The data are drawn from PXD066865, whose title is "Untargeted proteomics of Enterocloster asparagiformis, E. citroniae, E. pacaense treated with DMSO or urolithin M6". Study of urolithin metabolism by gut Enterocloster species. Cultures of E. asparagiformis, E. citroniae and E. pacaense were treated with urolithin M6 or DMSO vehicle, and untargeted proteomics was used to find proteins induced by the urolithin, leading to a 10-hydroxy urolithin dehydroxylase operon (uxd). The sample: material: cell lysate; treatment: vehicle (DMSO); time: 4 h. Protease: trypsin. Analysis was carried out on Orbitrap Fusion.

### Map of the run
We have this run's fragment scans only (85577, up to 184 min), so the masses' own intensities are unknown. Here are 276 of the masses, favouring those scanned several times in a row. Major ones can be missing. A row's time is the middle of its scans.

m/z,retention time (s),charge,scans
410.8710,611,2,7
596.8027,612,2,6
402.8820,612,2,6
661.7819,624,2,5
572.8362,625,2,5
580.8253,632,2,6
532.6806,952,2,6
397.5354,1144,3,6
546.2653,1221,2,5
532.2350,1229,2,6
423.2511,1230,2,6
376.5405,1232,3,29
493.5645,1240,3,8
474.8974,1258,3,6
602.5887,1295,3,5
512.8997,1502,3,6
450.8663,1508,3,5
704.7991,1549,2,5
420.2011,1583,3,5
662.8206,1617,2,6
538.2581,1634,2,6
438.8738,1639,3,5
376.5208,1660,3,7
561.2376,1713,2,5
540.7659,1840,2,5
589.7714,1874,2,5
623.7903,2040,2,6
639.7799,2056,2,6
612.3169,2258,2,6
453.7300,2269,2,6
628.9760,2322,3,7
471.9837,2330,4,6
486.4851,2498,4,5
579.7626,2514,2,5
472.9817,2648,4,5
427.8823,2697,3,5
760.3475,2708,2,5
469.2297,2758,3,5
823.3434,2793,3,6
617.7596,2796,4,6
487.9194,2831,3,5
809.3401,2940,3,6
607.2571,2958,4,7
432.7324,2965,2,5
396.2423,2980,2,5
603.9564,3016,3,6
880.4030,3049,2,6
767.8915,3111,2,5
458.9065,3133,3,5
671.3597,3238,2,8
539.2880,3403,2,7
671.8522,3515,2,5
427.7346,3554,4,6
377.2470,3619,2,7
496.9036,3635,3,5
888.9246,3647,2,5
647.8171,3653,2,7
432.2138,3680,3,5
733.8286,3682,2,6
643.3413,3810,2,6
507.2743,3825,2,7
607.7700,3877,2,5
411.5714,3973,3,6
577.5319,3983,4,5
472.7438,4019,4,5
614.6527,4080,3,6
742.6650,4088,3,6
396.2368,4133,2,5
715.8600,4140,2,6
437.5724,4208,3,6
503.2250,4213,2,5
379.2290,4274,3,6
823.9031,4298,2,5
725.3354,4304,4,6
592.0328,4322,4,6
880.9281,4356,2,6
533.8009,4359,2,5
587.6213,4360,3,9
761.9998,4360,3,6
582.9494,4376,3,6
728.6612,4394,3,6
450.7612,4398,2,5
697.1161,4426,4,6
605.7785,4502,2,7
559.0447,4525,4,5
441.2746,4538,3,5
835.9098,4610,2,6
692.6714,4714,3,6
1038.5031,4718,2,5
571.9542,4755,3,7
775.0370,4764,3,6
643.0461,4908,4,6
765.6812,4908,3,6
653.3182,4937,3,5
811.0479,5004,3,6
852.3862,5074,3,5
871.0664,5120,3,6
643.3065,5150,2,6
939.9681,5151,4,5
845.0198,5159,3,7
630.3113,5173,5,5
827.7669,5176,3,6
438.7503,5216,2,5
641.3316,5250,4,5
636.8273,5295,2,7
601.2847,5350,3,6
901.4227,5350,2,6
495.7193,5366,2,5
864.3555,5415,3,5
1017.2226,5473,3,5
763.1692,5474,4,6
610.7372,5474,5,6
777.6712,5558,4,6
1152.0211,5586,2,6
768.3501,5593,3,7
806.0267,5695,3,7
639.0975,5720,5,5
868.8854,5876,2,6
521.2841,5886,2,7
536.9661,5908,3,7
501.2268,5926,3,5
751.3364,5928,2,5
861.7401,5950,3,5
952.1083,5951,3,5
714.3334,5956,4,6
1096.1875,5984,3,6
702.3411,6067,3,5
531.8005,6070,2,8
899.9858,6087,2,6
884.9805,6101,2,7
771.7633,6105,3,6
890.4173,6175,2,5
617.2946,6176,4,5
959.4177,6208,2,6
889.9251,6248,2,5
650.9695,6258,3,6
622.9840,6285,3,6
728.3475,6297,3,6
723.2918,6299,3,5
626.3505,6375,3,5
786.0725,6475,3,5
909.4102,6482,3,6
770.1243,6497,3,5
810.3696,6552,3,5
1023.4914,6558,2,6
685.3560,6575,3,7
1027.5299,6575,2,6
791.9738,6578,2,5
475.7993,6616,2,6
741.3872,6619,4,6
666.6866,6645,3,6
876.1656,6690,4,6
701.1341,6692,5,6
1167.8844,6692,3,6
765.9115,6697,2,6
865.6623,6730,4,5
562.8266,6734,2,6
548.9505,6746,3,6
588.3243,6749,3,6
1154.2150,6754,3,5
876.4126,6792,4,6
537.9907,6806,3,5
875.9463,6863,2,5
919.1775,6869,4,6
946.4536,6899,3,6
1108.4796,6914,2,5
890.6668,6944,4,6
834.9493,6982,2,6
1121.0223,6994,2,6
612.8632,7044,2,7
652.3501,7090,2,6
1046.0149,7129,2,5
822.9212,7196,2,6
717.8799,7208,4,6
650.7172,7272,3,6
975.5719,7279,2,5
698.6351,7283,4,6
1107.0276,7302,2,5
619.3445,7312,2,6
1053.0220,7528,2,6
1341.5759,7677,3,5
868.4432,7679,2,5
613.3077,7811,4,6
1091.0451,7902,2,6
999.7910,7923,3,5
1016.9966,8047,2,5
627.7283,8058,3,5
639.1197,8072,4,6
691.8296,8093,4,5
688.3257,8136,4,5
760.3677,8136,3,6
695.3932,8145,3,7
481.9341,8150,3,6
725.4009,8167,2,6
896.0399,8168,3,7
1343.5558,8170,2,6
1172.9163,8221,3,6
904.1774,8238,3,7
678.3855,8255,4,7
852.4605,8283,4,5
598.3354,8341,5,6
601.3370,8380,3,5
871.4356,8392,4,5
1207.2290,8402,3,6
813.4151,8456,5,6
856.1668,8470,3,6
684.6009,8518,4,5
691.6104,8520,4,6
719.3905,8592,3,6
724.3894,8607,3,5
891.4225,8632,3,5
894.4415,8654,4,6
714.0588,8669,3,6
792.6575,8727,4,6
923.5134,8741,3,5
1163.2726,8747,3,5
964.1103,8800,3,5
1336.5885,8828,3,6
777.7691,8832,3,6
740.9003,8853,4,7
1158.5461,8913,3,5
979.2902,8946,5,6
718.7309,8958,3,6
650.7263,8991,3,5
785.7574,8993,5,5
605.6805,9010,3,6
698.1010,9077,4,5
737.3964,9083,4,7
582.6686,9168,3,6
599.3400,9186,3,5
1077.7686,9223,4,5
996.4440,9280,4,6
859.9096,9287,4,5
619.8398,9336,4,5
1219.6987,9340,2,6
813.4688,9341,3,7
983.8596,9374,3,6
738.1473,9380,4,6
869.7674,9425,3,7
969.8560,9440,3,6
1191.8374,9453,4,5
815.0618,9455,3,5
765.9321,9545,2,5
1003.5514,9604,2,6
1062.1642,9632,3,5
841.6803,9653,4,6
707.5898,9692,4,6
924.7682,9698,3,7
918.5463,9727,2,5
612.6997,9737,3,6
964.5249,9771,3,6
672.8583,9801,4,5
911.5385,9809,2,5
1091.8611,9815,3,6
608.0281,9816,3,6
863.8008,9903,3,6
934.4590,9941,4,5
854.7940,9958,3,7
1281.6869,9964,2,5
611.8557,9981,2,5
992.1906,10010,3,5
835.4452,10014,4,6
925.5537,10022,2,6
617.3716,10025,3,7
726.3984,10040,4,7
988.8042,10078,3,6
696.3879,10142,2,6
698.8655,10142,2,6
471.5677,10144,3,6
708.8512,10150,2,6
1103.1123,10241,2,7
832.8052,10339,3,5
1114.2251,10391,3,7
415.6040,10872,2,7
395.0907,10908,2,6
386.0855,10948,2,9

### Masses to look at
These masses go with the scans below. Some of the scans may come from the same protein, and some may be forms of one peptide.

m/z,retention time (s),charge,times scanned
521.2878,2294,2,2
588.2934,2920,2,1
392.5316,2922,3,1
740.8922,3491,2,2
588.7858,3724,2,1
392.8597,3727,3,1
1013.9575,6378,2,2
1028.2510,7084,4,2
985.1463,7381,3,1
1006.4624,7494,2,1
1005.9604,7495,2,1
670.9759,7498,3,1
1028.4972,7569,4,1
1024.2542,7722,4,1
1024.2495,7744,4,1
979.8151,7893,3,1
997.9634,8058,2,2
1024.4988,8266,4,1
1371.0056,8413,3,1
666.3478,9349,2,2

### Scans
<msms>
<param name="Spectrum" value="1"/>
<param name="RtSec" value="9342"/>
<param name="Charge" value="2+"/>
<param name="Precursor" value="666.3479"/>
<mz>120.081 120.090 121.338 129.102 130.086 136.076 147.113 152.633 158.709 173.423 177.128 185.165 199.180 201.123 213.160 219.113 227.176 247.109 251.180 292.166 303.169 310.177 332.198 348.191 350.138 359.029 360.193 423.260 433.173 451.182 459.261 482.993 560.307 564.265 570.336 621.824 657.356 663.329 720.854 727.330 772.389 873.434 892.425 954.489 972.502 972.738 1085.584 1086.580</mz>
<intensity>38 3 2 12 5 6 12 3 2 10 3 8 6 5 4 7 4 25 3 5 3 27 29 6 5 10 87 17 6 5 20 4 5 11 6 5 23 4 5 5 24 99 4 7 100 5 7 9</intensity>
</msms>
Fragment matches:
  147.113 y1
  310.177 y2
  423.260 y3
  570.336 y4
  657.356 y5
  772.389 y6
  873.434 y7
  972.502 y8
  1085.584 y9
  247.109 b2
  360.193 b3
  459.261 b4
  560.307 b5
  129.102 y1-H2O
  130.086 y1-NH3
  292.166 y2-H2O
  954.489 y8-H2O
  219.113 a2
  332.198 a3
  185.165 int IV-CO
  201.123 int VT
  213.160 int IV
  348.191 int SFL
  350.138 int DSF
  451.182 int TDSF
  120.081 imm(F)
  136.076 imm(Y)
  1086.580 y9 isotope
Matches:
* [Formyl]-AFIVTDSFLYK (highly likely)

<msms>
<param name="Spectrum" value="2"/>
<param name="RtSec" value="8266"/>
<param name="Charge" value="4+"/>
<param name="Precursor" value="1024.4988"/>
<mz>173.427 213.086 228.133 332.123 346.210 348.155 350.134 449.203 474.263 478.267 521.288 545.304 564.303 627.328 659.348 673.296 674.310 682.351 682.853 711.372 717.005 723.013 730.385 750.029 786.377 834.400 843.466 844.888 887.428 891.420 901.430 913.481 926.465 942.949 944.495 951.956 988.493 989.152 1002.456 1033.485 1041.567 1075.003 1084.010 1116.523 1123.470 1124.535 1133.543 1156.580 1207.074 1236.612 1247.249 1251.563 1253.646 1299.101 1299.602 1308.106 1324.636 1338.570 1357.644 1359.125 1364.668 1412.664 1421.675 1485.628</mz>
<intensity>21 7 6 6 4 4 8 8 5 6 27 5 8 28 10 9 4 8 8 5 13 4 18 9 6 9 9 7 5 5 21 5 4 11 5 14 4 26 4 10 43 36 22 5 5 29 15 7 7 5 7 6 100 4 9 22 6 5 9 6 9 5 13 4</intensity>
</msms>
Fragment matches:
  346.210 y4
  474.263 y5
  545.304 y6
  659.348 y7
  730.385 y8
  843.466 y9
  1041.567 y11
  521.288 y11(2+)
  1253.646 y13
  627.328 y13(2+)
  1412.664 y27(2+)
  673.296 b6
  786.377 b7
  887.428 b8
  1002.456 b9
  844.888 b15(2+)
  901.430 b16(2+)
  951.956 b17(2+)
  1033.485 b18(2+)
  1084.010 b19(2+)
  723.013 b19(3+)
  1133.543 b20(2+)
  1207.074 b21(2+)
  1308.106 b23(2+)
  1357.644 b24(2+)
  1421.675 b25(2+)
  1236.612 y13-NH3
  1364.668 y14-NH3
  682.351 y14-H2O(2+)
  942.949 b17-H2O(2+)
  1075.003 b19-H2O(2+)
  1124.535 b20-H2O(2+)
  1299.101 b23-H2O(2+)
  1299.602 b23-NH3(2+)
  213.086 int PD
  228.133 int LN
  332.123 int FSD-H2O
  350.134 int FSD
  449.203 int VFSD
  682.853 y14-H2O(2+) isotope
Matches:
* N[Deamidated]GYTHVITDRLNDMGLTYTVFSDVQPDPTLANAQAGAK (more likely than not)

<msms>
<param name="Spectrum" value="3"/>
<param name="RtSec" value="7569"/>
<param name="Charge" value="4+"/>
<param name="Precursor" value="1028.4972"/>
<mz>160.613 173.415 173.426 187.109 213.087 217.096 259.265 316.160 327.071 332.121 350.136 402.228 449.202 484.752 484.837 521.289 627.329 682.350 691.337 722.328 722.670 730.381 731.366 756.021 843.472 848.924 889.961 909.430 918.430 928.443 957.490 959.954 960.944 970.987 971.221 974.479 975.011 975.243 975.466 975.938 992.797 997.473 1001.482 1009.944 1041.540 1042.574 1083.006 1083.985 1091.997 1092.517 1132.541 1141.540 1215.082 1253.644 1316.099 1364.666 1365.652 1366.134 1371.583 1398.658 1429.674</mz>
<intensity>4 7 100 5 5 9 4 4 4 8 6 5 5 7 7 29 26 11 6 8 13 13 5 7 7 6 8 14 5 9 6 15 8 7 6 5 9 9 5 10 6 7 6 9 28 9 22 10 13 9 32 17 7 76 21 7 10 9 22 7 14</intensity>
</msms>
Fragment matches:
  730.381 y8
  843.472 y9
  521.289 y11(2+)
  1253.644 y13
  627.329 y13(2+)
  909.430 b16(2+)
  959.954 b17(2+)
  1091.997 b19(2+)
  1141.540 b20(2+)
  1215.082 b21(2+)
  1316.099 b23(2+)
  1365.652 b24(2+)
  1429.674 b25(2+)
  1364.666 y14-NH3
  682.350 y14-H2O(2+)
  1083.006 b19-H2O(2+)
  1132.541 b20-H2O(2+)
  213.087 int PD
  350.136 int FSD
  449.202 int VFSD
Matches:
* N[Deamidated]GYTHVITDRLNDM[Oxidation]GLTYTVFSDVQPDPTLANAQAGAK (about even)
* NGYTHVITDRLN[Deamidated]DM[Oxidation]GLTYTVFSDVQPDPTLANAQAGAK (about even)
The doubt is over which residue is modified.

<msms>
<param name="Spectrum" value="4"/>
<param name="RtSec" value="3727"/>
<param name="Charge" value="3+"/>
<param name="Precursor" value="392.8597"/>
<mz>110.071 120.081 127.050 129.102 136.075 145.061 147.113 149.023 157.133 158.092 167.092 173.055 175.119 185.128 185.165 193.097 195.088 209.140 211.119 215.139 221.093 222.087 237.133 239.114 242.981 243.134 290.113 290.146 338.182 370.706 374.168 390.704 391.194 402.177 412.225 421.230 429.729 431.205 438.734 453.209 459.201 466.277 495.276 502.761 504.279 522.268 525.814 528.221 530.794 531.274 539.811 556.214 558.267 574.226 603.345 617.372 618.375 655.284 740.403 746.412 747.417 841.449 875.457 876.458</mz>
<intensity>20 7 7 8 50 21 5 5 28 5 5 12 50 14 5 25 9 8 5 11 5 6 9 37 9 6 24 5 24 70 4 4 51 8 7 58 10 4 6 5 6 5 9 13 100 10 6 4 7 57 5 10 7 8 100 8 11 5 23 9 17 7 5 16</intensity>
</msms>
Fragment matches:
  175.119 y1
  290.146 y2
  391.194 y3
  504.279 y4
  603.345 y5
  740.403 y6
  370.706 y6(2+)
  841.449 y7
  421.230 y7(2+)
  502.761 y8(2+)
  531.274 y9(2+)
  173.055 b2
  574.226 b5
  158.092 y1-NH3
  374.168 y3-NH3
  412.225 y7-H2O(2+)
  522.268 y9-H2O(2+)
  556.214 b5-H2O
  655.284 b6-H2O
  145.061 a2
  193.097 int GY-CO
  209.140 int HV-CO
  211.119 int TH-CO
  215.139 int IT
  221.093 int GY
  237.133 int HV
  239.114 int TH
  338.182 int THV
  402.177 int YTH
  459.201 int GYTH
  110.071 imm(H)
  136.075 imm(Y)
Matches:
* N[Deamidated]GYTHVITDR (almost certain)

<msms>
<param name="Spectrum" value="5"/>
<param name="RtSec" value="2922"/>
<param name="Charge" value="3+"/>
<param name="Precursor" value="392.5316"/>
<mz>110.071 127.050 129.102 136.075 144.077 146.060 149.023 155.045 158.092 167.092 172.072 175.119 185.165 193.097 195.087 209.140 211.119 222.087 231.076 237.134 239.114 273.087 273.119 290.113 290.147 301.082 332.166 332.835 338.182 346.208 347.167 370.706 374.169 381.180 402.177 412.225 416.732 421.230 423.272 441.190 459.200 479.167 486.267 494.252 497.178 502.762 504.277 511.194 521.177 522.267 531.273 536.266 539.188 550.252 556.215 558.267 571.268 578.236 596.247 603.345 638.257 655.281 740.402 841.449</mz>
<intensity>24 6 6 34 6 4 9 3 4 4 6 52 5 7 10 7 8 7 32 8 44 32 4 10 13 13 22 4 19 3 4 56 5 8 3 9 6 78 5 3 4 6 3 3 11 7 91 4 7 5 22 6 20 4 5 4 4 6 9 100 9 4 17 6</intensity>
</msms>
Against scan 4, this peptide measures about 0.98 Da lighter. Shared peaks include scan 4's y4, y5, y6, y6(2+), y7, y7(2+), y8(2+) and y9(2+). Shifted by that mass: scan 4's b2 to 172.072.
Fragment matches:
  175.119 y1
  290.147 y2
  504.277 y4
  603.345 y5
  740.402 y6
  370.706 y6(2+)
  841.449 y7
  421.230 y7(2+)
  502.762 y8(2+)
  531.273 y9(2+)
  172.072 b2
  158.092 y1-NH3
  273.119 y2-NH3
  374.169 y3-NH3
  486.267 y4-H2O
  412.225 y7-H2O(2+)
  494.252 y8-NH3(2+)
  522.267 y9-H2O(2+)
  155.045 b2-NH3
  556.215 b5-NH3
  655.281 b6-NH3
  144.077 a2
  209.140 int HV-CO
  211.119 int TH-CO
  237.134 int HV
  239.114 int TH
  338.182 int THV
  402.177 int YTH
  459.200 int GYTH
  110.071 imm(H)
  136.075 imm(Y)
Matches:
* NGYTHVITDR (almost certain)

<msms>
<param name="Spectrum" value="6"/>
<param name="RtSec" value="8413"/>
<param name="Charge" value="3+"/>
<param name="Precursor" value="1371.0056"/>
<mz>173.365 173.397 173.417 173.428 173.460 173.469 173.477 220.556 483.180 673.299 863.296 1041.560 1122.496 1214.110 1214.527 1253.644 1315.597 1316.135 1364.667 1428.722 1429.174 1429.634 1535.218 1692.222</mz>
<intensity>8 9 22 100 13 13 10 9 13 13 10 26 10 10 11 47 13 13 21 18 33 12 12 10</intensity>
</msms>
Fragment matches:
  1041.560 y11
  1253.644 y13
  1315.597 b23(2+)
  1429.174 b25(2+)
  1535.218 b27(2+)
  1364.667 precursor-H2O(3+)
Matches:
* NGYTHVITDRLNDM[Oxidation]GLTYTVFSDVQPDPTLANAQAGAK at M+1 (about even)

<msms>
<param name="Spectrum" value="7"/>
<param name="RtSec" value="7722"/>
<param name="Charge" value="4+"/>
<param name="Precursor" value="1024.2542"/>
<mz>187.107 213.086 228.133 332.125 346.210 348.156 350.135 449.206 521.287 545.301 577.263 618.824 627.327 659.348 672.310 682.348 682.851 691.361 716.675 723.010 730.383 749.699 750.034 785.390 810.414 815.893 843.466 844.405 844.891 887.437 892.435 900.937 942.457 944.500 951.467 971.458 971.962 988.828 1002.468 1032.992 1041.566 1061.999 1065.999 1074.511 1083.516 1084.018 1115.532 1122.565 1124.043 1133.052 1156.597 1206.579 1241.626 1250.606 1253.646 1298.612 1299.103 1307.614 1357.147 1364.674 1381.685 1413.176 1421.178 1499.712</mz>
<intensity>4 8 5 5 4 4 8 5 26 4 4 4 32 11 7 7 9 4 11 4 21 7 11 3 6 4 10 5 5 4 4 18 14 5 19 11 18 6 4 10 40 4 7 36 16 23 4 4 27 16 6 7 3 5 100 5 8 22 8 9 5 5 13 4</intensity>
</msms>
Fragment matches:
  346.210 y4
  545.301 y6
  659.348 y7
  730.383 y8
  843.466 y9
  1041.566 y11
  521.287 y11(2+)
  1156.597 y12
  1253.646 y13
  627.327 y13(2+)
  691.361 y14(2+)
  672.310 b6
  785.390 b7
  1499.712 b13
  815.893 b14(2+)
  844.405 b15(2+)
  900.937 b16(2+)
  951.467 b17(2+)
  1032.992 b18(2+)
  1083.516 b19(2+)
  1133.052 b20(2+)
  1206.579 b21(2+)
  1307.614 b23(2+)
  1357.147 b24(2+)
  1421.178 b25(2+)
  1364.674 y14-NH3
  682.348 y14-H2O(2+)
  942.457 b17-H2O(2+)
  1074.511 b19-H2O(2+)
  1124.043 b20-H2O(2+)
  1298.612 b23-H2O(2+)
  1299.103 b23-NH3(2+)
  213.086 int PD
  228.133 int LN
  332.125 int FSD-H2O
  350.135 int FSD
  449.206 int VFSD
  682.851 y14-H2O(2+) isotope
  1084.018 b19(2+) isotope
Matches:
* NGYTHVITDRLNDMGLTYTVFSDVQPDPTLANAQAGAK (almost certain)

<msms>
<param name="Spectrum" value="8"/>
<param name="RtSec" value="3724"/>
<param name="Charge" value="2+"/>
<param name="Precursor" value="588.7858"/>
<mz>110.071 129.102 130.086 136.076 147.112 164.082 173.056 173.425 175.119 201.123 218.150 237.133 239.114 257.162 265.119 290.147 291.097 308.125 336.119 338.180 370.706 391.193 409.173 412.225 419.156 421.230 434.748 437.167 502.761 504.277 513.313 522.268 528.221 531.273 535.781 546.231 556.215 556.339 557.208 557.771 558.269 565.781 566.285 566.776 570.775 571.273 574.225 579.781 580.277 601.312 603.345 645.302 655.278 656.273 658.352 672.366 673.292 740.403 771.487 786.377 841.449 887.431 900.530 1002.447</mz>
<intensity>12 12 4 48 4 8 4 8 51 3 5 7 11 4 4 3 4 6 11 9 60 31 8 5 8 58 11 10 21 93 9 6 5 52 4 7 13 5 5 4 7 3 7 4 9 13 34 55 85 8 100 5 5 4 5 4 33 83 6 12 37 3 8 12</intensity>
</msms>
Same neutral mass as scan 4, at another charge and at about the same time. The peaks in common include that scan's y4, y5, y6, y6(2+), y7, y7(2+), y8(2+) and y9(2+).
Fragment matches:
  175.119 y1
  290.147 y2
  391.193 y3
  504.277 y4
  603.345 y5
  740.403 y6
  370.706 y6(2+)
  841.449 y7
  421.230 y7(2+)
  502.761 y8(2+)
  531.273 y9(2+)
  173.056 b2
  336.119 b3
  437.167 b4
  574.225 b5
  673.292 b6
  786.377 b7
  887.431 b8
  1002.447 b9
  412.225 y7-H2O(2+)
  522.268 y9-H2O(2+)
  419.156 b4-H2O
  556.215 b5-H2O
  655.278 b6-H2O
  656.273 b6-NH3
  308.125 a3
  409.173 a4
  546.231 a5
  645.302 a6
  579.781 precursor-H2O(2+)
  580.277 precursor-NH3(2+)
  237.133 int HV
  239.114 int TH
  265.119 int YT
  338.180 int THV
  110.071 imm(H)
  136.076 imm(Y)
Matches:
* N[Deamidated]GYTHVITDR (almost certain)

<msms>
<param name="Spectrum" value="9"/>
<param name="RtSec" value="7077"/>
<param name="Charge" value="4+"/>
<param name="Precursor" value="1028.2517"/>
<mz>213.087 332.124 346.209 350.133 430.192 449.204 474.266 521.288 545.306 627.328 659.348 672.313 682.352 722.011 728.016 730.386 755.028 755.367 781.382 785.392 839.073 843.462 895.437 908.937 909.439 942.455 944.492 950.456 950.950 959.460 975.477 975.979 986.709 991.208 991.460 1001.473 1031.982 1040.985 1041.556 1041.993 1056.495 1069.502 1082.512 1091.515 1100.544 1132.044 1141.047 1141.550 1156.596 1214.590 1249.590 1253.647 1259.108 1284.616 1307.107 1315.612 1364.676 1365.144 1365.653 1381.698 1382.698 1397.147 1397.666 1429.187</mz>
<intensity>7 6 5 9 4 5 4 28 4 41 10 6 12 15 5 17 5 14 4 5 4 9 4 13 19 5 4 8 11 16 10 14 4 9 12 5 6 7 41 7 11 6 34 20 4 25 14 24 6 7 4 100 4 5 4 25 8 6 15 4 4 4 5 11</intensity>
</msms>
Relative to scan 7, the neutral mass is about 15.99 Da heavier. The peaks in common include scan 7's y7, y8, y9, y11, y11(2+), y12, y13 and y13(2+). Shifted by that mass, divided by the ion's charge: that scan's b16(2+) to 908.937, b17(2+) to 959.460, b18(2+) to 1040.985, b19(2+) to 1091.515, b20(2+) to 1141.047.
Fragment matches:
  346.209 y4
  474.266 y5
  545.306 y6
  659.348 y7
  730.386 y8
  843.462 y9
  1041.556 y11
  521.288 y11(2+)
  1156.596 y12
  1253.647 y13
  627.328 y13(2+)
  1381.698 y14
  672.313 b6
  785.392 b7
  1001.473 b9
  908.937 b16(2+)
  959.460 b17(2+)
  1040.985 b18(2+)
  1091.515 b19(2+)
  728.016 b19(3+)
  1141.047 b20(2+)
  1214.590 b21(2+)
  839.073 b22(3+)
  1315.612 b23(2+)
  1365.144 b24(2+)
  1429.187 b25(2+)
  1364.676 y14-NH3
  682.352 y14-H2O(2+)
  950.456 b17-H2O(2+)
  950.950 b17-NH3(2+)
  1031.982 b18-H2O(2+)
  1082.512 b19-H2O(2+)
  1132.044 b20-H2O(2+)
  1249.590 b22-NH3(2+)
  1307.107 b23-NH3(2+)
  213.087 int PD
  332.124 int FSD-H2O
  350.133 int FSD
  430.192 int SDVQ
  449.204 int VFSD
  909.439 b16(2+) isotope
  1141.550 b20(2+) isotope
  1365.653 b24(2+) isotope
  1382.698 y14 isotope
Matches:
* NGYTHVITDRLNDM[Oxidation]GLTYTVFSDVQPDPTLANAQAGAK (almost certain)

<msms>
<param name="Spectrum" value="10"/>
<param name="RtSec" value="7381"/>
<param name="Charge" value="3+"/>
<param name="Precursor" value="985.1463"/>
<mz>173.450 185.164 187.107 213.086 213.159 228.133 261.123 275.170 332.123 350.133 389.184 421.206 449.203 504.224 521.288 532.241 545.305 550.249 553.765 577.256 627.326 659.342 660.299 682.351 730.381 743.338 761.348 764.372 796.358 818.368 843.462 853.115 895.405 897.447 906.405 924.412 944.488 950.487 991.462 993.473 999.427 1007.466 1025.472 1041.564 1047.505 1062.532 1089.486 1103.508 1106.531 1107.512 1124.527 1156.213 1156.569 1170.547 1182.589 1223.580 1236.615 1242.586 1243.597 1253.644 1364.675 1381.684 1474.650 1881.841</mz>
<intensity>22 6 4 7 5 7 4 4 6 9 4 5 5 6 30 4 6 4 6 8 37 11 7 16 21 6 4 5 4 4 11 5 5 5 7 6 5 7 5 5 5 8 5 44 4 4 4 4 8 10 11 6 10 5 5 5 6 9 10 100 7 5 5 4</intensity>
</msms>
Against scan 9, the neutral mass is about 1156.56 Da lighter. Recurring here: scan 9's y7, y8, y9, y11, y11(2+), y13, y13(2+) and y14.
Fragment matches:
  275.170 y3
  545.305 y6
  659.342 y7
  730.381 y8
  843.462 y9
  1041.564 y11
  521.288 y11(2+)
  1253.644 y13
  627.326 y13(2+)
  1381.684 y14
  228.133 b2
  660.299 b6
  761.348 b7
  924.412 b8
  1025.472 b9
  1124.527 b10
  1236.615 y13-NH3
  1364.675 y14-NH3
  682.351 y14-H2O(2+)
  743.338 b7-H2O
  906.405 b8-H2O
  1106.531 b10-H2O
  1107.512 b10-NH3
  213.086 int PD
  332.123 int FSD-H2O
  350.133 int FSD
  449.203 int VFSD
Matches:
* LNDM[Oxidation]GLTYTVFSDVQPDPTLANAQAGAK (almost certain)

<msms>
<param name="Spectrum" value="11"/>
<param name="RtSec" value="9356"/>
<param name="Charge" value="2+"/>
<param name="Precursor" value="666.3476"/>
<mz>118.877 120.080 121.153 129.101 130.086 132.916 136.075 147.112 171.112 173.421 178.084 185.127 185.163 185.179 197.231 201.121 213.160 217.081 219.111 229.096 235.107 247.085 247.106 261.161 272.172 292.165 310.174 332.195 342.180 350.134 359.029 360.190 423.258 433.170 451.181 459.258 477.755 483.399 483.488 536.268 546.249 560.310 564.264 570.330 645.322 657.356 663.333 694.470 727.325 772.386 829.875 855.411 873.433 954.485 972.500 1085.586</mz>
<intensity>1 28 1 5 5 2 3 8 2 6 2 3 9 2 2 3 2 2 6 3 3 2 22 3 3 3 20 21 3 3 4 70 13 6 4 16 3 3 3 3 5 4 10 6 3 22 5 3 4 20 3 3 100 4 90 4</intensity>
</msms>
The same precursor as scan 1 and at about the same time. The peaks in common include that scan's y2, y3, y4, y5, y6, y7, y8 and y9.
Fragment matches:
  147.112 y1
  310.174 y2
  423.258 y3
  570.330 y4
  657.356 y5
  772.386 y6
  873.433 y7
  972.500 y8
  1085.586 y9
  247.106 b2
  360.190 b3
  459.258 b4
  560.310 b5
  129.101 y1-H2O
  130.086 y1-NH3
  292.165 y2-H2O
  855.411 y7-H2O
  954.485 y8-H2O
  477.755 y8-H2O(2+)
  229.096 b2-H2O
  342.180 b3-H2O
  219.111 a2
  332.195 a3
  185.163 int IV-CO
  201.121 int VT
  213.160 int IV
  217.081 int TD
  235.107 int SF
  261.161 int FI
  350.134 int DSF
  451.181 int TDSF
  120.080 imm(F)
  136.075 imm(Y)
Matches:
* [Formyl]-AFIVTDSFLYK (highly likely)

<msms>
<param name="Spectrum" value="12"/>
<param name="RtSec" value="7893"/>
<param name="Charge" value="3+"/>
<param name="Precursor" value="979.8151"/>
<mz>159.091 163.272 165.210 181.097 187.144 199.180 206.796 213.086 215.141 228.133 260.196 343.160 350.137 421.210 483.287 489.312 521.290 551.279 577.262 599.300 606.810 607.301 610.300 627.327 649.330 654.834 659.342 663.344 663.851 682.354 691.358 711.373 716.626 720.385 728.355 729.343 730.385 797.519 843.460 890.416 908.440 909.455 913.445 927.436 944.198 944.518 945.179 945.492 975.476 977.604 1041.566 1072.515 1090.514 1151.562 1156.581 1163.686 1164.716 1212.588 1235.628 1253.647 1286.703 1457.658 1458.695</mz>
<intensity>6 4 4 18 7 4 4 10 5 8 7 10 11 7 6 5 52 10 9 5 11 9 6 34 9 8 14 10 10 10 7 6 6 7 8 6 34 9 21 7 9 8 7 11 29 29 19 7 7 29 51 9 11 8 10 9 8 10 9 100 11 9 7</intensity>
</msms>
Relative to scan 10, this peptide measures about 15.99 Da lighter. Recurring here: scan 10's b2, y7, y8, y9, y11, y11(2+), y13 and y13(2+).
Fragment matches:
  659.342 y7
  730.385 y8
  843.460 y9
  944.518 y10
  1041.566 y11
  521.290 y11(2+)
  1156.581 y12
  1253.647 y13
  627.327 y13(2+)
  691.358 y14(2+)
  228.133 b2
  343.160 b3
  1457.658 b13
  1235.628 y13-H2O
  682.354 y14-H2O(2+)
  890.416 b8-H2O
  1090.514 b10-H2O
  213.086 int PD
  350.137 int FSD
Matches:
* LNDMGLTYTVFSDVQPDPTLANAQAGAK (highly likely)

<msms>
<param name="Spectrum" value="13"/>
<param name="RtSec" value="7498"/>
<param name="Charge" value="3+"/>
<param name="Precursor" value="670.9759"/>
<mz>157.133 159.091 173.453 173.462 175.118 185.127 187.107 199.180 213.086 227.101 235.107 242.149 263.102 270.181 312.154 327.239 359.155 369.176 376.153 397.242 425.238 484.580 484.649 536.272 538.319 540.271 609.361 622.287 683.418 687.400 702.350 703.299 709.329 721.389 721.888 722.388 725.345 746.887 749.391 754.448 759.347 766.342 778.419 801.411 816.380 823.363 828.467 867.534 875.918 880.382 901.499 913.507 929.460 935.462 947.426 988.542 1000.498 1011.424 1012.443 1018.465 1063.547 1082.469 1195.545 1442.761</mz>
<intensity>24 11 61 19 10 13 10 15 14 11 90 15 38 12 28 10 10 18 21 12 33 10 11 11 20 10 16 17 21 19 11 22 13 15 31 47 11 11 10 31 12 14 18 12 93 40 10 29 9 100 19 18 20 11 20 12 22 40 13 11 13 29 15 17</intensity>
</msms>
Fragment matches:
  622.287 y6
  766.342 y8
  823.363 y9
  880.382 y10
  1011.424 y11
  1082.469 y12
  1195.545 y13
  263.102 b2
  703.299 b6
  816.380 b7
  929.460 b8
  1000.498 b9
  947.426 y11-CH4SO
  1018.465 y12-CH4SO
  235.107 a2
  312.154 int PDV
  425.238 int PDVI
  609.361 int PDVIIA
Matches:
* DFEPDVIIAMGGGSAM[Oxidation]DAAK (almost certain)

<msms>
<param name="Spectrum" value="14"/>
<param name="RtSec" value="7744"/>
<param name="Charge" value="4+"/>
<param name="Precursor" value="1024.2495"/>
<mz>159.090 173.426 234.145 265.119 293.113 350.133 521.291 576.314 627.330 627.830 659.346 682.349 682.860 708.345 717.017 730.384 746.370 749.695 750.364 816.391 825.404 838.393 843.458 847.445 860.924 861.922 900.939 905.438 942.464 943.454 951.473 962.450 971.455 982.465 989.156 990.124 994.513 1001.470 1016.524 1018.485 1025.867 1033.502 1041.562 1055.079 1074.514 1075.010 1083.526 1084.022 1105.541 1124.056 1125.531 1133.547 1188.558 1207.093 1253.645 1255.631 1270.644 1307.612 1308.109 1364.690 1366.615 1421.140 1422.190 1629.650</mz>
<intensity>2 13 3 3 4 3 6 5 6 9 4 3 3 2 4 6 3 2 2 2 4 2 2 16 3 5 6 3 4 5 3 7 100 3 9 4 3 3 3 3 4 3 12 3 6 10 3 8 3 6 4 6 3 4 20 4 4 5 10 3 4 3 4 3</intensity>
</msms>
Same precursor as scan 7 and at about the same time. The peaks in common include that scan's b23(2+), y7, y8, y9, y11, y11(2+), y13 and y13(2+).
Fragment matches:
  659.346 y7
  730.384 y8
  843.458 y9
  1041.562 y11
  521.291 y11(2+)
  1253.645 y13
  627.330 y13(2+)
  1001.470 b9
  1270.644 b11
  750.364 b13(2+)
  900.939 b16(2+)
  951.473 b17(2+)
  1083.526 b19(2+)
  1307.612 b23(2+)
  1018.485 b27(3+)
  1364.690 y14-NH3
  682.349 y14-H2O(2+)
  942.464 b17-H2O(2+)
  1074.514 b19-H2O(2+)
  1075.010 b19-NH3(2+)
  1124.056 b20-H2O(2+)
  350.133 int FSD
  627.830 y13(2+) isotope
  1084.022 b19(2+) isotope
  1308.109 b23(2+) isotope
Matches:
* NGYTHVITDRLNDMGLTYTVFSDVQPDPTLANAQAGAK (highly likely)

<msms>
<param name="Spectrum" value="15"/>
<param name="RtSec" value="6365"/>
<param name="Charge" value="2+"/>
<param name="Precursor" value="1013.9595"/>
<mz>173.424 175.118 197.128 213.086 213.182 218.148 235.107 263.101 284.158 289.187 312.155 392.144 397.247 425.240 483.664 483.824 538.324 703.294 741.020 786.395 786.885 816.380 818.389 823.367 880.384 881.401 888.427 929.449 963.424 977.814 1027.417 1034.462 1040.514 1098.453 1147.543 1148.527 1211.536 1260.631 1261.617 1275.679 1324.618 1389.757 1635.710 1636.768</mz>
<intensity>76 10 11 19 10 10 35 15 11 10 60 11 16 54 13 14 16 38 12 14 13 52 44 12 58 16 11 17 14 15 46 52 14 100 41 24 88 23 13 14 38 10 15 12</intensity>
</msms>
Against scan 13, this peptide measures about 16.00 Da heavier. The peaks in common include scan 13's b2, b6, b7, b8, y9 and y10. Moved by the same mass: scan 13's y11 to 1027.417, y12 to 1098.453, y13 to 1211.536.
Fragment matches:
  218.148 y2
  289.187 y3
  823.367 y9
  880.384 y10
  1027.417 y11
  1098.453 y12
  1211.536 y13
  1324.618 y14
  818.389 y17(2+)
  263.101 b2
  392.144 b3
  703.294 b6
  816.380 b7
  929.449 b8
  1147.543 b10
  963.424 y11-CH4SO
  1034.462 y12-CH4SO
  1260.631 y14-CH4SO
  235.107 a2
  213.086 int PD
  312.155 int PDV
  425.240 int PDVI
  538.324 int PDVII
Matches:
* DFEPDVIIAM[Oxidation]GGGSAM[Oxidation]DAAK (almost certain)

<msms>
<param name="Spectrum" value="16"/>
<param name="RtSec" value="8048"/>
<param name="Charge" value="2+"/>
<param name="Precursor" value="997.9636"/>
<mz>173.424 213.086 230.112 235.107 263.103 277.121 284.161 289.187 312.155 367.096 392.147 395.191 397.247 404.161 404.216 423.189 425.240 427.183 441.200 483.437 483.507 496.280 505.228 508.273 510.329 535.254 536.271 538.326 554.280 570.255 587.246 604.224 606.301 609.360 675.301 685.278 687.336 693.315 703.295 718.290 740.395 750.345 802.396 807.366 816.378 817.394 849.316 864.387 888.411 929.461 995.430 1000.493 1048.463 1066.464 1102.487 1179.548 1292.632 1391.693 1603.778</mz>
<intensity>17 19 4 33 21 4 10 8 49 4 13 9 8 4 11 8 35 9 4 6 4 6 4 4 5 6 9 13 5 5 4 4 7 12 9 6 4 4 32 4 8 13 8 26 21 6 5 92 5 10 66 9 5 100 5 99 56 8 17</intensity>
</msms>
Compared with scan 13, the neutral mass is about 15.99 Da lighter. Shared peaks include scan 13's b2, b6, b7, b8 and b9. Moved by the same mass: scan 13's y8 to 750.345, y9 to 807.366, y10 to 864.387, y11 to 995.430, y12 to 1066.464.
Fragment matches:
  289.187 y3
  404.216 y4
  535.254 y5
  750.345 y8
  807.366 y9
  864.387 y10
  995.430 y11
  1066.464 y12
  1179.548 y13
  1292.632 y14
  1391.693 y15
  1603.778 y17
  802.396 y17(2+)
  263.103 b2
  392.147 b3
  604.224 b5
  703.295 b6
  816.378 b7
  929.461 b8
  1000.493 b9
  1048.463 y12-H2O
  685.278 b6-H2O
  235.107 a2
  675.301 a6
  213.086 int PD
  277.121 int FE
  312.155 int PDV
  425.240 int PDVI
  441.200 int EPDV
  538.326 int PDVII
  609.360 int PDVIIA
Matches:
* DFEPDVIIAMGGGSAMDAAK (almost certain)

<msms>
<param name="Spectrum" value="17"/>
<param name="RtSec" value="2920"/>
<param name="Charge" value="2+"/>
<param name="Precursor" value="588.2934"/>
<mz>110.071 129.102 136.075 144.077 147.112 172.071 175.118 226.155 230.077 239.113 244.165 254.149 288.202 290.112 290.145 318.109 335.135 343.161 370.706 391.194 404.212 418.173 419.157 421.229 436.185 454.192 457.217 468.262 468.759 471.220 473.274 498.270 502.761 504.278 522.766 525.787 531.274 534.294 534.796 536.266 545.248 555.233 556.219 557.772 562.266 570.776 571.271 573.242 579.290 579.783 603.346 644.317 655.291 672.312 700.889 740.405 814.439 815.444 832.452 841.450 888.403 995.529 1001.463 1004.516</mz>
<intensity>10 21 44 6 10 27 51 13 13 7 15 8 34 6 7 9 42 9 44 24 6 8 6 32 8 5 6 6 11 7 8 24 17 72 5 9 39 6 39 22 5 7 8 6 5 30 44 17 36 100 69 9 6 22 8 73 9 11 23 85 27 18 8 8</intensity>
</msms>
The same neutral mass as scan 5, in a different charge state and at about the same time. Recurring here: scan 5's y4, y5, y6, y6(2+), y7, y7(2+), y8(2+) and y9(2+).
Fragment matches:
  175.118 y1
  290.145 y2
  391.194 y3
  504.278 y4
  603.346 y5
  740.405 y6
  370.706 y6(2+)
  841.450 y7
  421.229 y7(2+)
  1004.516 y8
  502.761 y8(2+)
  531.274 y9(2+)
  172.071 b2
  335.135 b3
  436.185 b4
  573.242 b5
  672.312 b6
  1001.463 b9
  318.109 b3-NH3
  418.173 b4-H2O
  419.157 b4-NH3
  555.233 b5-H2O
  556.219 b5-NH3
  144.077 a2
  545.248 a5
  644.317 a6
  579.290 precursor-H2O(2+)
  579.783 precursor-NH3(2+)
  239.113 int TH
  110.071 imm(H)
  136.075 imm(Y)
Matches:
* NGYTHVITDR (almost certain)

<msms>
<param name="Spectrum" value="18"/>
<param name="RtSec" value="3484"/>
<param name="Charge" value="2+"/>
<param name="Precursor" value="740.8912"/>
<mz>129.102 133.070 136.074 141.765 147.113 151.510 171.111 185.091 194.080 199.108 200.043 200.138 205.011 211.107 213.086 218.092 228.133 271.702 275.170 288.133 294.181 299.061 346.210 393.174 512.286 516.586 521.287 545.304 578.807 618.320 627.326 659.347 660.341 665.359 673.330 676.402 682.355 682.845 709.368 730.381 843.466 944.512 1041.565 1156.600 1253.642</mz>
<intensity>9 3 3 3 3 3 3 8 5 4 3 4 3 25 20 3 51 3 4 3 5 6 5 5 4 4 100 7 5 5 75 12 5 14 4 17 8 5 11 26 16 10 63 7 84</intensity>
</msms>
Relative to scan 12, this peptide measures about 1456.66 Da lighter. The peaks in common include that scan's y8, y9, y10, y11, y11(2+), y12, y13 and y13(2+).
Fragment matches:
  147.113 y1
  275.170 y3
  346.210 y4
  545.304 y6
  659.347 y7
  730.381 y8
  843.466 y9
  944.512 y10
  1041.565 y11
  521.287 y11(2+)
  1156.600 y12
  578.807 y12(2+)
  1253.642 y13
  627.326 y13(2+)
  228.133 b2
  129.102 y1-H2O
  512.286 y11-H2O(2+)
  618.320 y13-H2O(2+)
  682.355 y14-H2O(2+)
  682.845 y14-NH3(2+)
  211.107 b2-NH3
  200.138 a2
  171.111 int PT-CO
  185.091 int PD-CO
  199.108 int PT
  213.086 int PD
Matches:
* VQPDPTLANAQAGAK (almost certain)

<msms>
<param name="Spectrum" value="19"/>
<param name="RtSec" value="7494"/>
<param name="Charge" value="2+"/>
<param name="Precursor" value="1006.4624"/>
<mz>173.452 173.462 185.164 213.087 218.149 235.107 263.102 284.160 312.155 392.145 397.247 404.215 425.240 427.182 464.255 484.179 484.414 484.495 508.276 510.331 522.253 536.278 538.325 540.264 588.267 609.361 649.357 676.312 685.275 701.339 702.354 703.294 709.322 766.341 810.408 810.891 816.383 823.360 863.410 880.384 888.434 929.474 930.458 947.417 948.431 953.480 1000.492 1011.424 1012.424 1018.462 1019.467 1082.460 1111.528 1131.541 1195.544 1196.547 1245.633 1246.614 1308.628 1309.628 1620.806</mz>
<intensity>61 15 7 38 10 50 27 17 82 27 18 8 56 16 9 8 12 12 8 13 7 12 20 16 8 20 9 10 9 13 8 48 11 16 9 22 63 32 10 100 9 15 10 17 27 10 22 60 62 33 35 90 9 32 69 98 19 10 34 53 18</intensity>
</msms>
Fragment matches:
  218.149 y2
  404.215 y4
  709.322 y7
  766.341 y8
  823.360 y9
  880.384 y10
  1011.424 y11
  1082.460 y12
  1195.544 y13
  1308.628 y14
  263.102 b2
  392.145 b3
  703.294 b6
  816.383 b7
  929.474 b8
  1000.492 b9
  1131.541 b10
  1018.462 y12-CH4SO
  685.275 b6-H2O
  235.107 a2
  213.087 int PD
  312.155 int PDV
  425.240 int PDVI
  538.325 int PDVII
  609.361 int PDVIIA
  1012.424 y11 isotope
  1019.467 y12-CH4SO isotope
  1196.547 y13 isotope
  1309.628 y14 isotope
Matches:
* DFEPDVIIAMGGGSAM[Oxidation]DAAK at M+1 (almost certain)

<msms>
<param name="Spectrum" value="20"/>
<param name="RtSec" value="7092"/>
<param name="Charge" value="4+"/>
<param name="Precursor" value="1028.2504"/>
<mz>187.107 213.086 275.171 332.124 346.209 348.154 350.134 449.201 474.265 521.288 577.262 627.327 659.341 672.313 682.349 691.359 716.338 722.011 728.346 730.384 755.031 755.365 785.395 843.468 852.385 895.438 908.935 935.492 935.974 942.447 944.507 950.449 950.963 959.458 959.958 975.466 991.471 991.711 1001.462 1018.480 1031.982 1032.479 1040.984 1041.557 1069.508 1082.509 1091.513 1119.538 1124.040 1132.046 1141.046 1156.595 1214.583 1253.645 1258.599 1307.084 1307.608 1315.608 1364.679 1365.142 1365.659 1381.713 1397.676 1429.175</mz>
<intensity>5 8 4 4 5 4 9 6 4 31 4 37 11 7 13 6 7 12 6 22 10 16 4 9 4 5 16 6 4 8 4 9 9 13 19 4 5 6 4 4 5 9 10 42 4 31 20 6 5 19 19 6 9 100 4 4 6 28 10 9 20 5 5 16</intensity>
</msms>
The same precursor as scan 9 and at about the same time. The peaks in common include scan 9's y8, y9, y11, y11(2+), y12, y13, y13(2+) and y14.
Fragment matches:
  275.171 y3
  346.209 y4
  474.265 y5
  659.341 y7
  730.384 y8
  843.468 y9
  944.507 y10
  1041.557 y11
  521.288 y11(2+)
  1156.595 y12
  1253.645 y13
  627.327 y13(2+)
  1381.713 y14
  691.359 y14(2+)
  672.313 b6
  785.395 b7
  1001.462 b9
  852.385 b15(2+)
  908.935 b16(2+)
  959.458 b17(2+)
  1040.984 b18(2+)
  1091.513 b19(2+)
  1141.046 b20(2+)
  1214.583 b21(2+)
  1315.608 b23(2+)
  1365.142 b24(2+)
  1429.175 b25(2+)
  1364.679 y14-NH3
  682.349 y14-H2O(2+)
  950.449 b17-H2O(2+)
  1031.982 b18-H2O(2+)
  1032.479 b18-NH3(2+)
  1082.509 b19-H2O(2+)
  1132.046 b20-H2O(2+)
  1307.084 b23-NH3(2+)
  213.086 int PD
  332.124 int FSD-H2O
  350.134 int FSD
  449.201 int VFSD
  959.958 b17(2+) isotope
Matches:
* NGYTHVITDRLNDM[Oxidation]GLTYTVFSDVQPDPTLANAQAGAK (almost certain)

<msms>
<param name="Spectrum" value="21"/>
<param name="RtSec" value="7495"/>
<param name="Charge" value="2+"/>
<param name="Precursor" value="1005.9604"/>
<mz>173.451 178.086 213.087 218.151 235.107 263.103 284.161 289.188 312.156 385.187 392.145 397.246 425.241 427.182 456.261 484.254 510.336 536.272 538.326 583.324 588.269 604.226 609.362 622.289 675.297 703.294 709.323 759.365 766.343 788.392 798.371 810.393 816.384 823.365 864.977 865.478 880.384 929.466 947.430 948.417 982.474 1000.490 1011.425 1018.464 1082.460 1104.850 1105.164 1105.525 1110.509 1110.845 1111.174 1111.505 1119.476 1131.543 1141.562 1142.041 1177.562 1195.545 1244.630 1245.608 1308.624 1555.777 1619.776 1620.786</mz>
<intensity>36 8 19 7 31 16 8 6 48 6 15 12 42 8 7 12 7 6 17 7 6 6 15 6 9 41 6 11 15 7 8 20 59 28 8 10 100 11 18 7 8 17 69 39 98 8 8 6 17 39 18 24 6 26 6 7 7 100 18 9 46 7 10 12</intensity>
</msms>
The same neutral mass as scan 13, in a different charge state and at about the same time. Recurring here: scan 13's b9, y6, y8, y9, y10, y11, y12 and y13.
Fragment matches:
  218.151 y2
  289.188 y3
  622.289 y6
  709.323 y7
  766.343 y8
  823.365 y9
  880.384 y10
  1011.425 y11
  1082.460 y12
  1195.545 y13
  1308.624 y14
  1619.776 y17
  810.393 y17(2+)
  263.103 b2
  392.145 b3
  604.226 b5
  703.294 b6
  816.384 b7
  929.466 b8
  1000.490 b9
  1131.543 b10
  759.365 y9-CH4SO
  947.430 y11-CH4SO
  1018.464 y12-CH4SO
  1244.630 y14-CH4SO
  1555.777 y17-CH4SO
  798.371 b7-H2O
  235.107 a2
  675.297 a6
  213.087 int PD
  312.156 int PDV
  425.241 int PDVI
  538.326 int PDVII
  609.362 int PDVIIA
  1620.786 y17 isotope
Matches:
* DFEPDVIIAMGGGSAM[Oxidation]DAAK (almost certain)

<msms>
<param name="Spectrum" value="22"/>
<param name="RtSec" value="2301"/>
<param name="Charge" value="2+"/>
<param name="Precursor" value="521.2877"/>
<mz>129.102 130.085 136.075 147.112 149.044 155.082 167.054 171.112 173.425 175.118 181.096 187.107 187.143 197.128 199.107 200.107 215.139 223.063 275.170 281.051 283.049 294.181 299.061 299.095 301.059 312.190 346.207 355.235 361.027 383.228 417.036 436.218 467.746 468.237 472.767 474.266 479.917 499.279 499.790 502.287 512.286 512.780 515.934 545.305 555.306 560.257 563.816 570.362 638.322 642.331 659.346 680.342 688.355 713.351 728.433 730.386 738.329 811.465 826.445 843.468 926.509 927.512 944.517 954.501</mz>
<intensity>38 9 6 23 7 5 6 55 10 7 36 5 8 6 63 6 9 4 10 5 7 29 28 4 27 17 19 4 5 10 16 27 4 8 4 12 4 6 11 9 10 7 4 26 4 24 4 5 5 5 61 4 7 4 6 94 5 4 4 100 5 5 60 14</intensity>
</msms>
Against scan 18, this peptide measures about 439.21 Da lighter. Recurring here: scan 18's y1, y3, y4, y6, y7, y8, y9 and y10.
Fragment matches:
  147.112 y1
  275.170 y3
  346.207 y4
  474.266 y5
  545.305 y6
  659.346 y7
  730.386 y8
  843.468 y9
  944.517 y10
  472.767 y10(2+)
  199.107 b2
  312.190 b3
  383.228 b4
  129.102 y1-H2O
  130.085 y1-NH3
  713.351 y8-NH3
  826.445 y9-NH3
  926.509 y10-H2O
  181.096 b2-H2O
  294.181 b3-H2O
  171.112 a2
  355.235 a4
  512.286 precursor-H2O(2+)
  512.780 precursor-NH3(2+)
  187.143 int TL-CO
  197.128 int TL-H2O
  215.139 int TL
  927.512 y10-H2O isotope
Matches:
* PTLANAQAGAK (almost certain)

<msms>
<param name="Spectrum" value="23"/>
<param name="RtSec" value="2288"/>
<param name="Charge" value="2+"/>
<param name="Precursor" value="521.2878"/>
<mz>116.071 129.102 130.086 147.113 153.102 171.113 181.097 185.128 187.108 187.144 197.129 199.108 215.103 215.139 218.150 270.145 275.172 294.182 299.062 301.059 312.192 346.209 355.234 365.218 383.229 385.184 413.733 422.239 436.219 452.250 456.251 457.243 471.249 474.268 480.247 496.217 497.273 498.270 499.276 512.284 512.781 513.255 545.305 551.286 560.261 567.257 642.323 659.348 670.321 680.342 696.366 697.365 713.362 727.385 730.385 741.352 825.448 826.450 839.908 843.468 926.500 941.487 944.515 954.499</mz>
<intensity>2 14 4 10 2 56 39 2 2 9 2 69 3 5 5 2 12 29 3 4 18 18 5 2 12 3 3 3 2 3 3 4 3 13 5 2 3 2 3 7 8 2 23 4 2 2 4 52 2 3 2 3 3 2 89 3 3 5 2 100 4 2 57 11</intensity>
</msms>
The same precursor as scan 22 and at about the same time. The peaks in common include that scan's y3, y4, y5, y6, y7, y8, y9 and y10.
Fragment matches:
  147.113 y1
  218.150 y2
  275.172 y3
  346.209 y4
  474.268 y5
  545.305 y6
  659.348 y7
  730.385 y8
  843.468 y9
  422.239 y9(2+)
  944.515 y10
  199.108 b2
  312.192 b3
  383.229 b4
  497.273 b5
  696.366 b7
  129.102 y1-H2O
  130.086 y1-NH3
  457.243 y5-NH3
  642.323 y7-NH3
  713.362 y8-NH3
  826.450 y9-NH3
  926.500 y10-H2O
  181.097 b2-H2O
  294.182 b3-H2O
  365.218 b4-H2O
  480.247 b5-NH3
  551.286 b6-NH3
  171.113 a2
  355.234 a4
  512.284 precursor-H2O(2+)
  512.781 precursor-NH3(2+)
  185.128 int LA
  187.144 int TL-CO
  197.129 int TL-H2O
  215.139 int TL
  385.184 int ANAQ
Matches:
* PTLANAQAGAK (almost certain)

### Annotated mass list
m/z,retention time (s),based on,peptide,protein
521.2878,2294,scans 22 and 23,PTLANAQAGAK,adhE
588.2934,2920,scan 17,NGYTHVITDR,adhE
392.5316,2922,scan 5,NGYTHVITDR,adhE
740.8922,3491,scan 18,VQPDPTLANAQAGAK,adhE
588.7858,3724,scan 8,N[Deamidated]GYTHVITDR,adhE
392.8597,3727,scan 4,N[Deamidated]GYTHVITDR,adhE
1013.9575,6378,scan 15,DFEPDVIIAM[Oxidation]GGGSAM[Oxidation]DAAK,adhE
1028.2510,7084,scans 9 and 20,NGYTHVITDRLNDM[Oxidation]GLTYTVFSDVQPDPTLANAQAGAK,adhE
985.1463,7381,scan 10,LNDM[Oxidation]GLTYTVFSDVQPDPTLANAQAGAK,adhE
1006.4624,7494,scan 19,DFEPDVIIAMGGGSAM[Oxidation]DAAK at M+1,adhE
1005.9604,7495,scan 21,DFEPDVIIAMGGGSAM[Oxidation]DAAK,adhE
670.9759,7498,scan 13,DFEPDVIIAMGGGSAM[Oxidation]DAAK,adhE
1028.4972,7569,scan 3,N[Deamidated]GYTHVITDRLNDM[Oxidation]GLTYTVFSDVQPDPTLANAQAGAK (site uncertain),adhE
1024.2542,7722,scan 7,NGYTHVITDRLNDMGLTYTVFSDVQPDPTLANAQAGAK,adhE
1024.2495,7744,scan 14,NGYTHVITDRLNDMGLTYTVFSDVQPDPTLANAQAGAK,adhE
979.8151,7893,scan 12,LNDMGLTYTVFSDVQPDPTLANAQAGAK,adhE
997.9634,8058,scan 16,DFEPDVIIAMGGGSAMDAAK,adhE
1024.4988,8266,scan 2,N[Deamidated]GYTHVITDRLNDMGLTYTVFSDVQPDPTLANAQAGAK (uncertain),"adhE, if the peptide is right"
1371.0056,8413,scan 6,NGYTHVITDRLNDM[Oxidation]GLTYTVFSDVQPDPTLANAQAGAK at M+1 (uncertain),"adhE, if the peptide is right"
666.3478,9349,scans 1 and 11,[Formyl]-AFIVTDSFLYK,adhE

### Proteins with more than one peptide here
- Scans 1, 3, 4, 5, 7, 8, 9, 10, 11, 12, 13, 14, 15, 16, 17, 18, 19, 20, 21, 22 and 23: 7 peptides of Aldehyde-alcohol dehydrogenase (adhE, A0ABV1D561, Enterocloster hominis). These scans cover residues 490-538 and 542-561 of its 870 residues. Scans 2 and 6 may belong here too.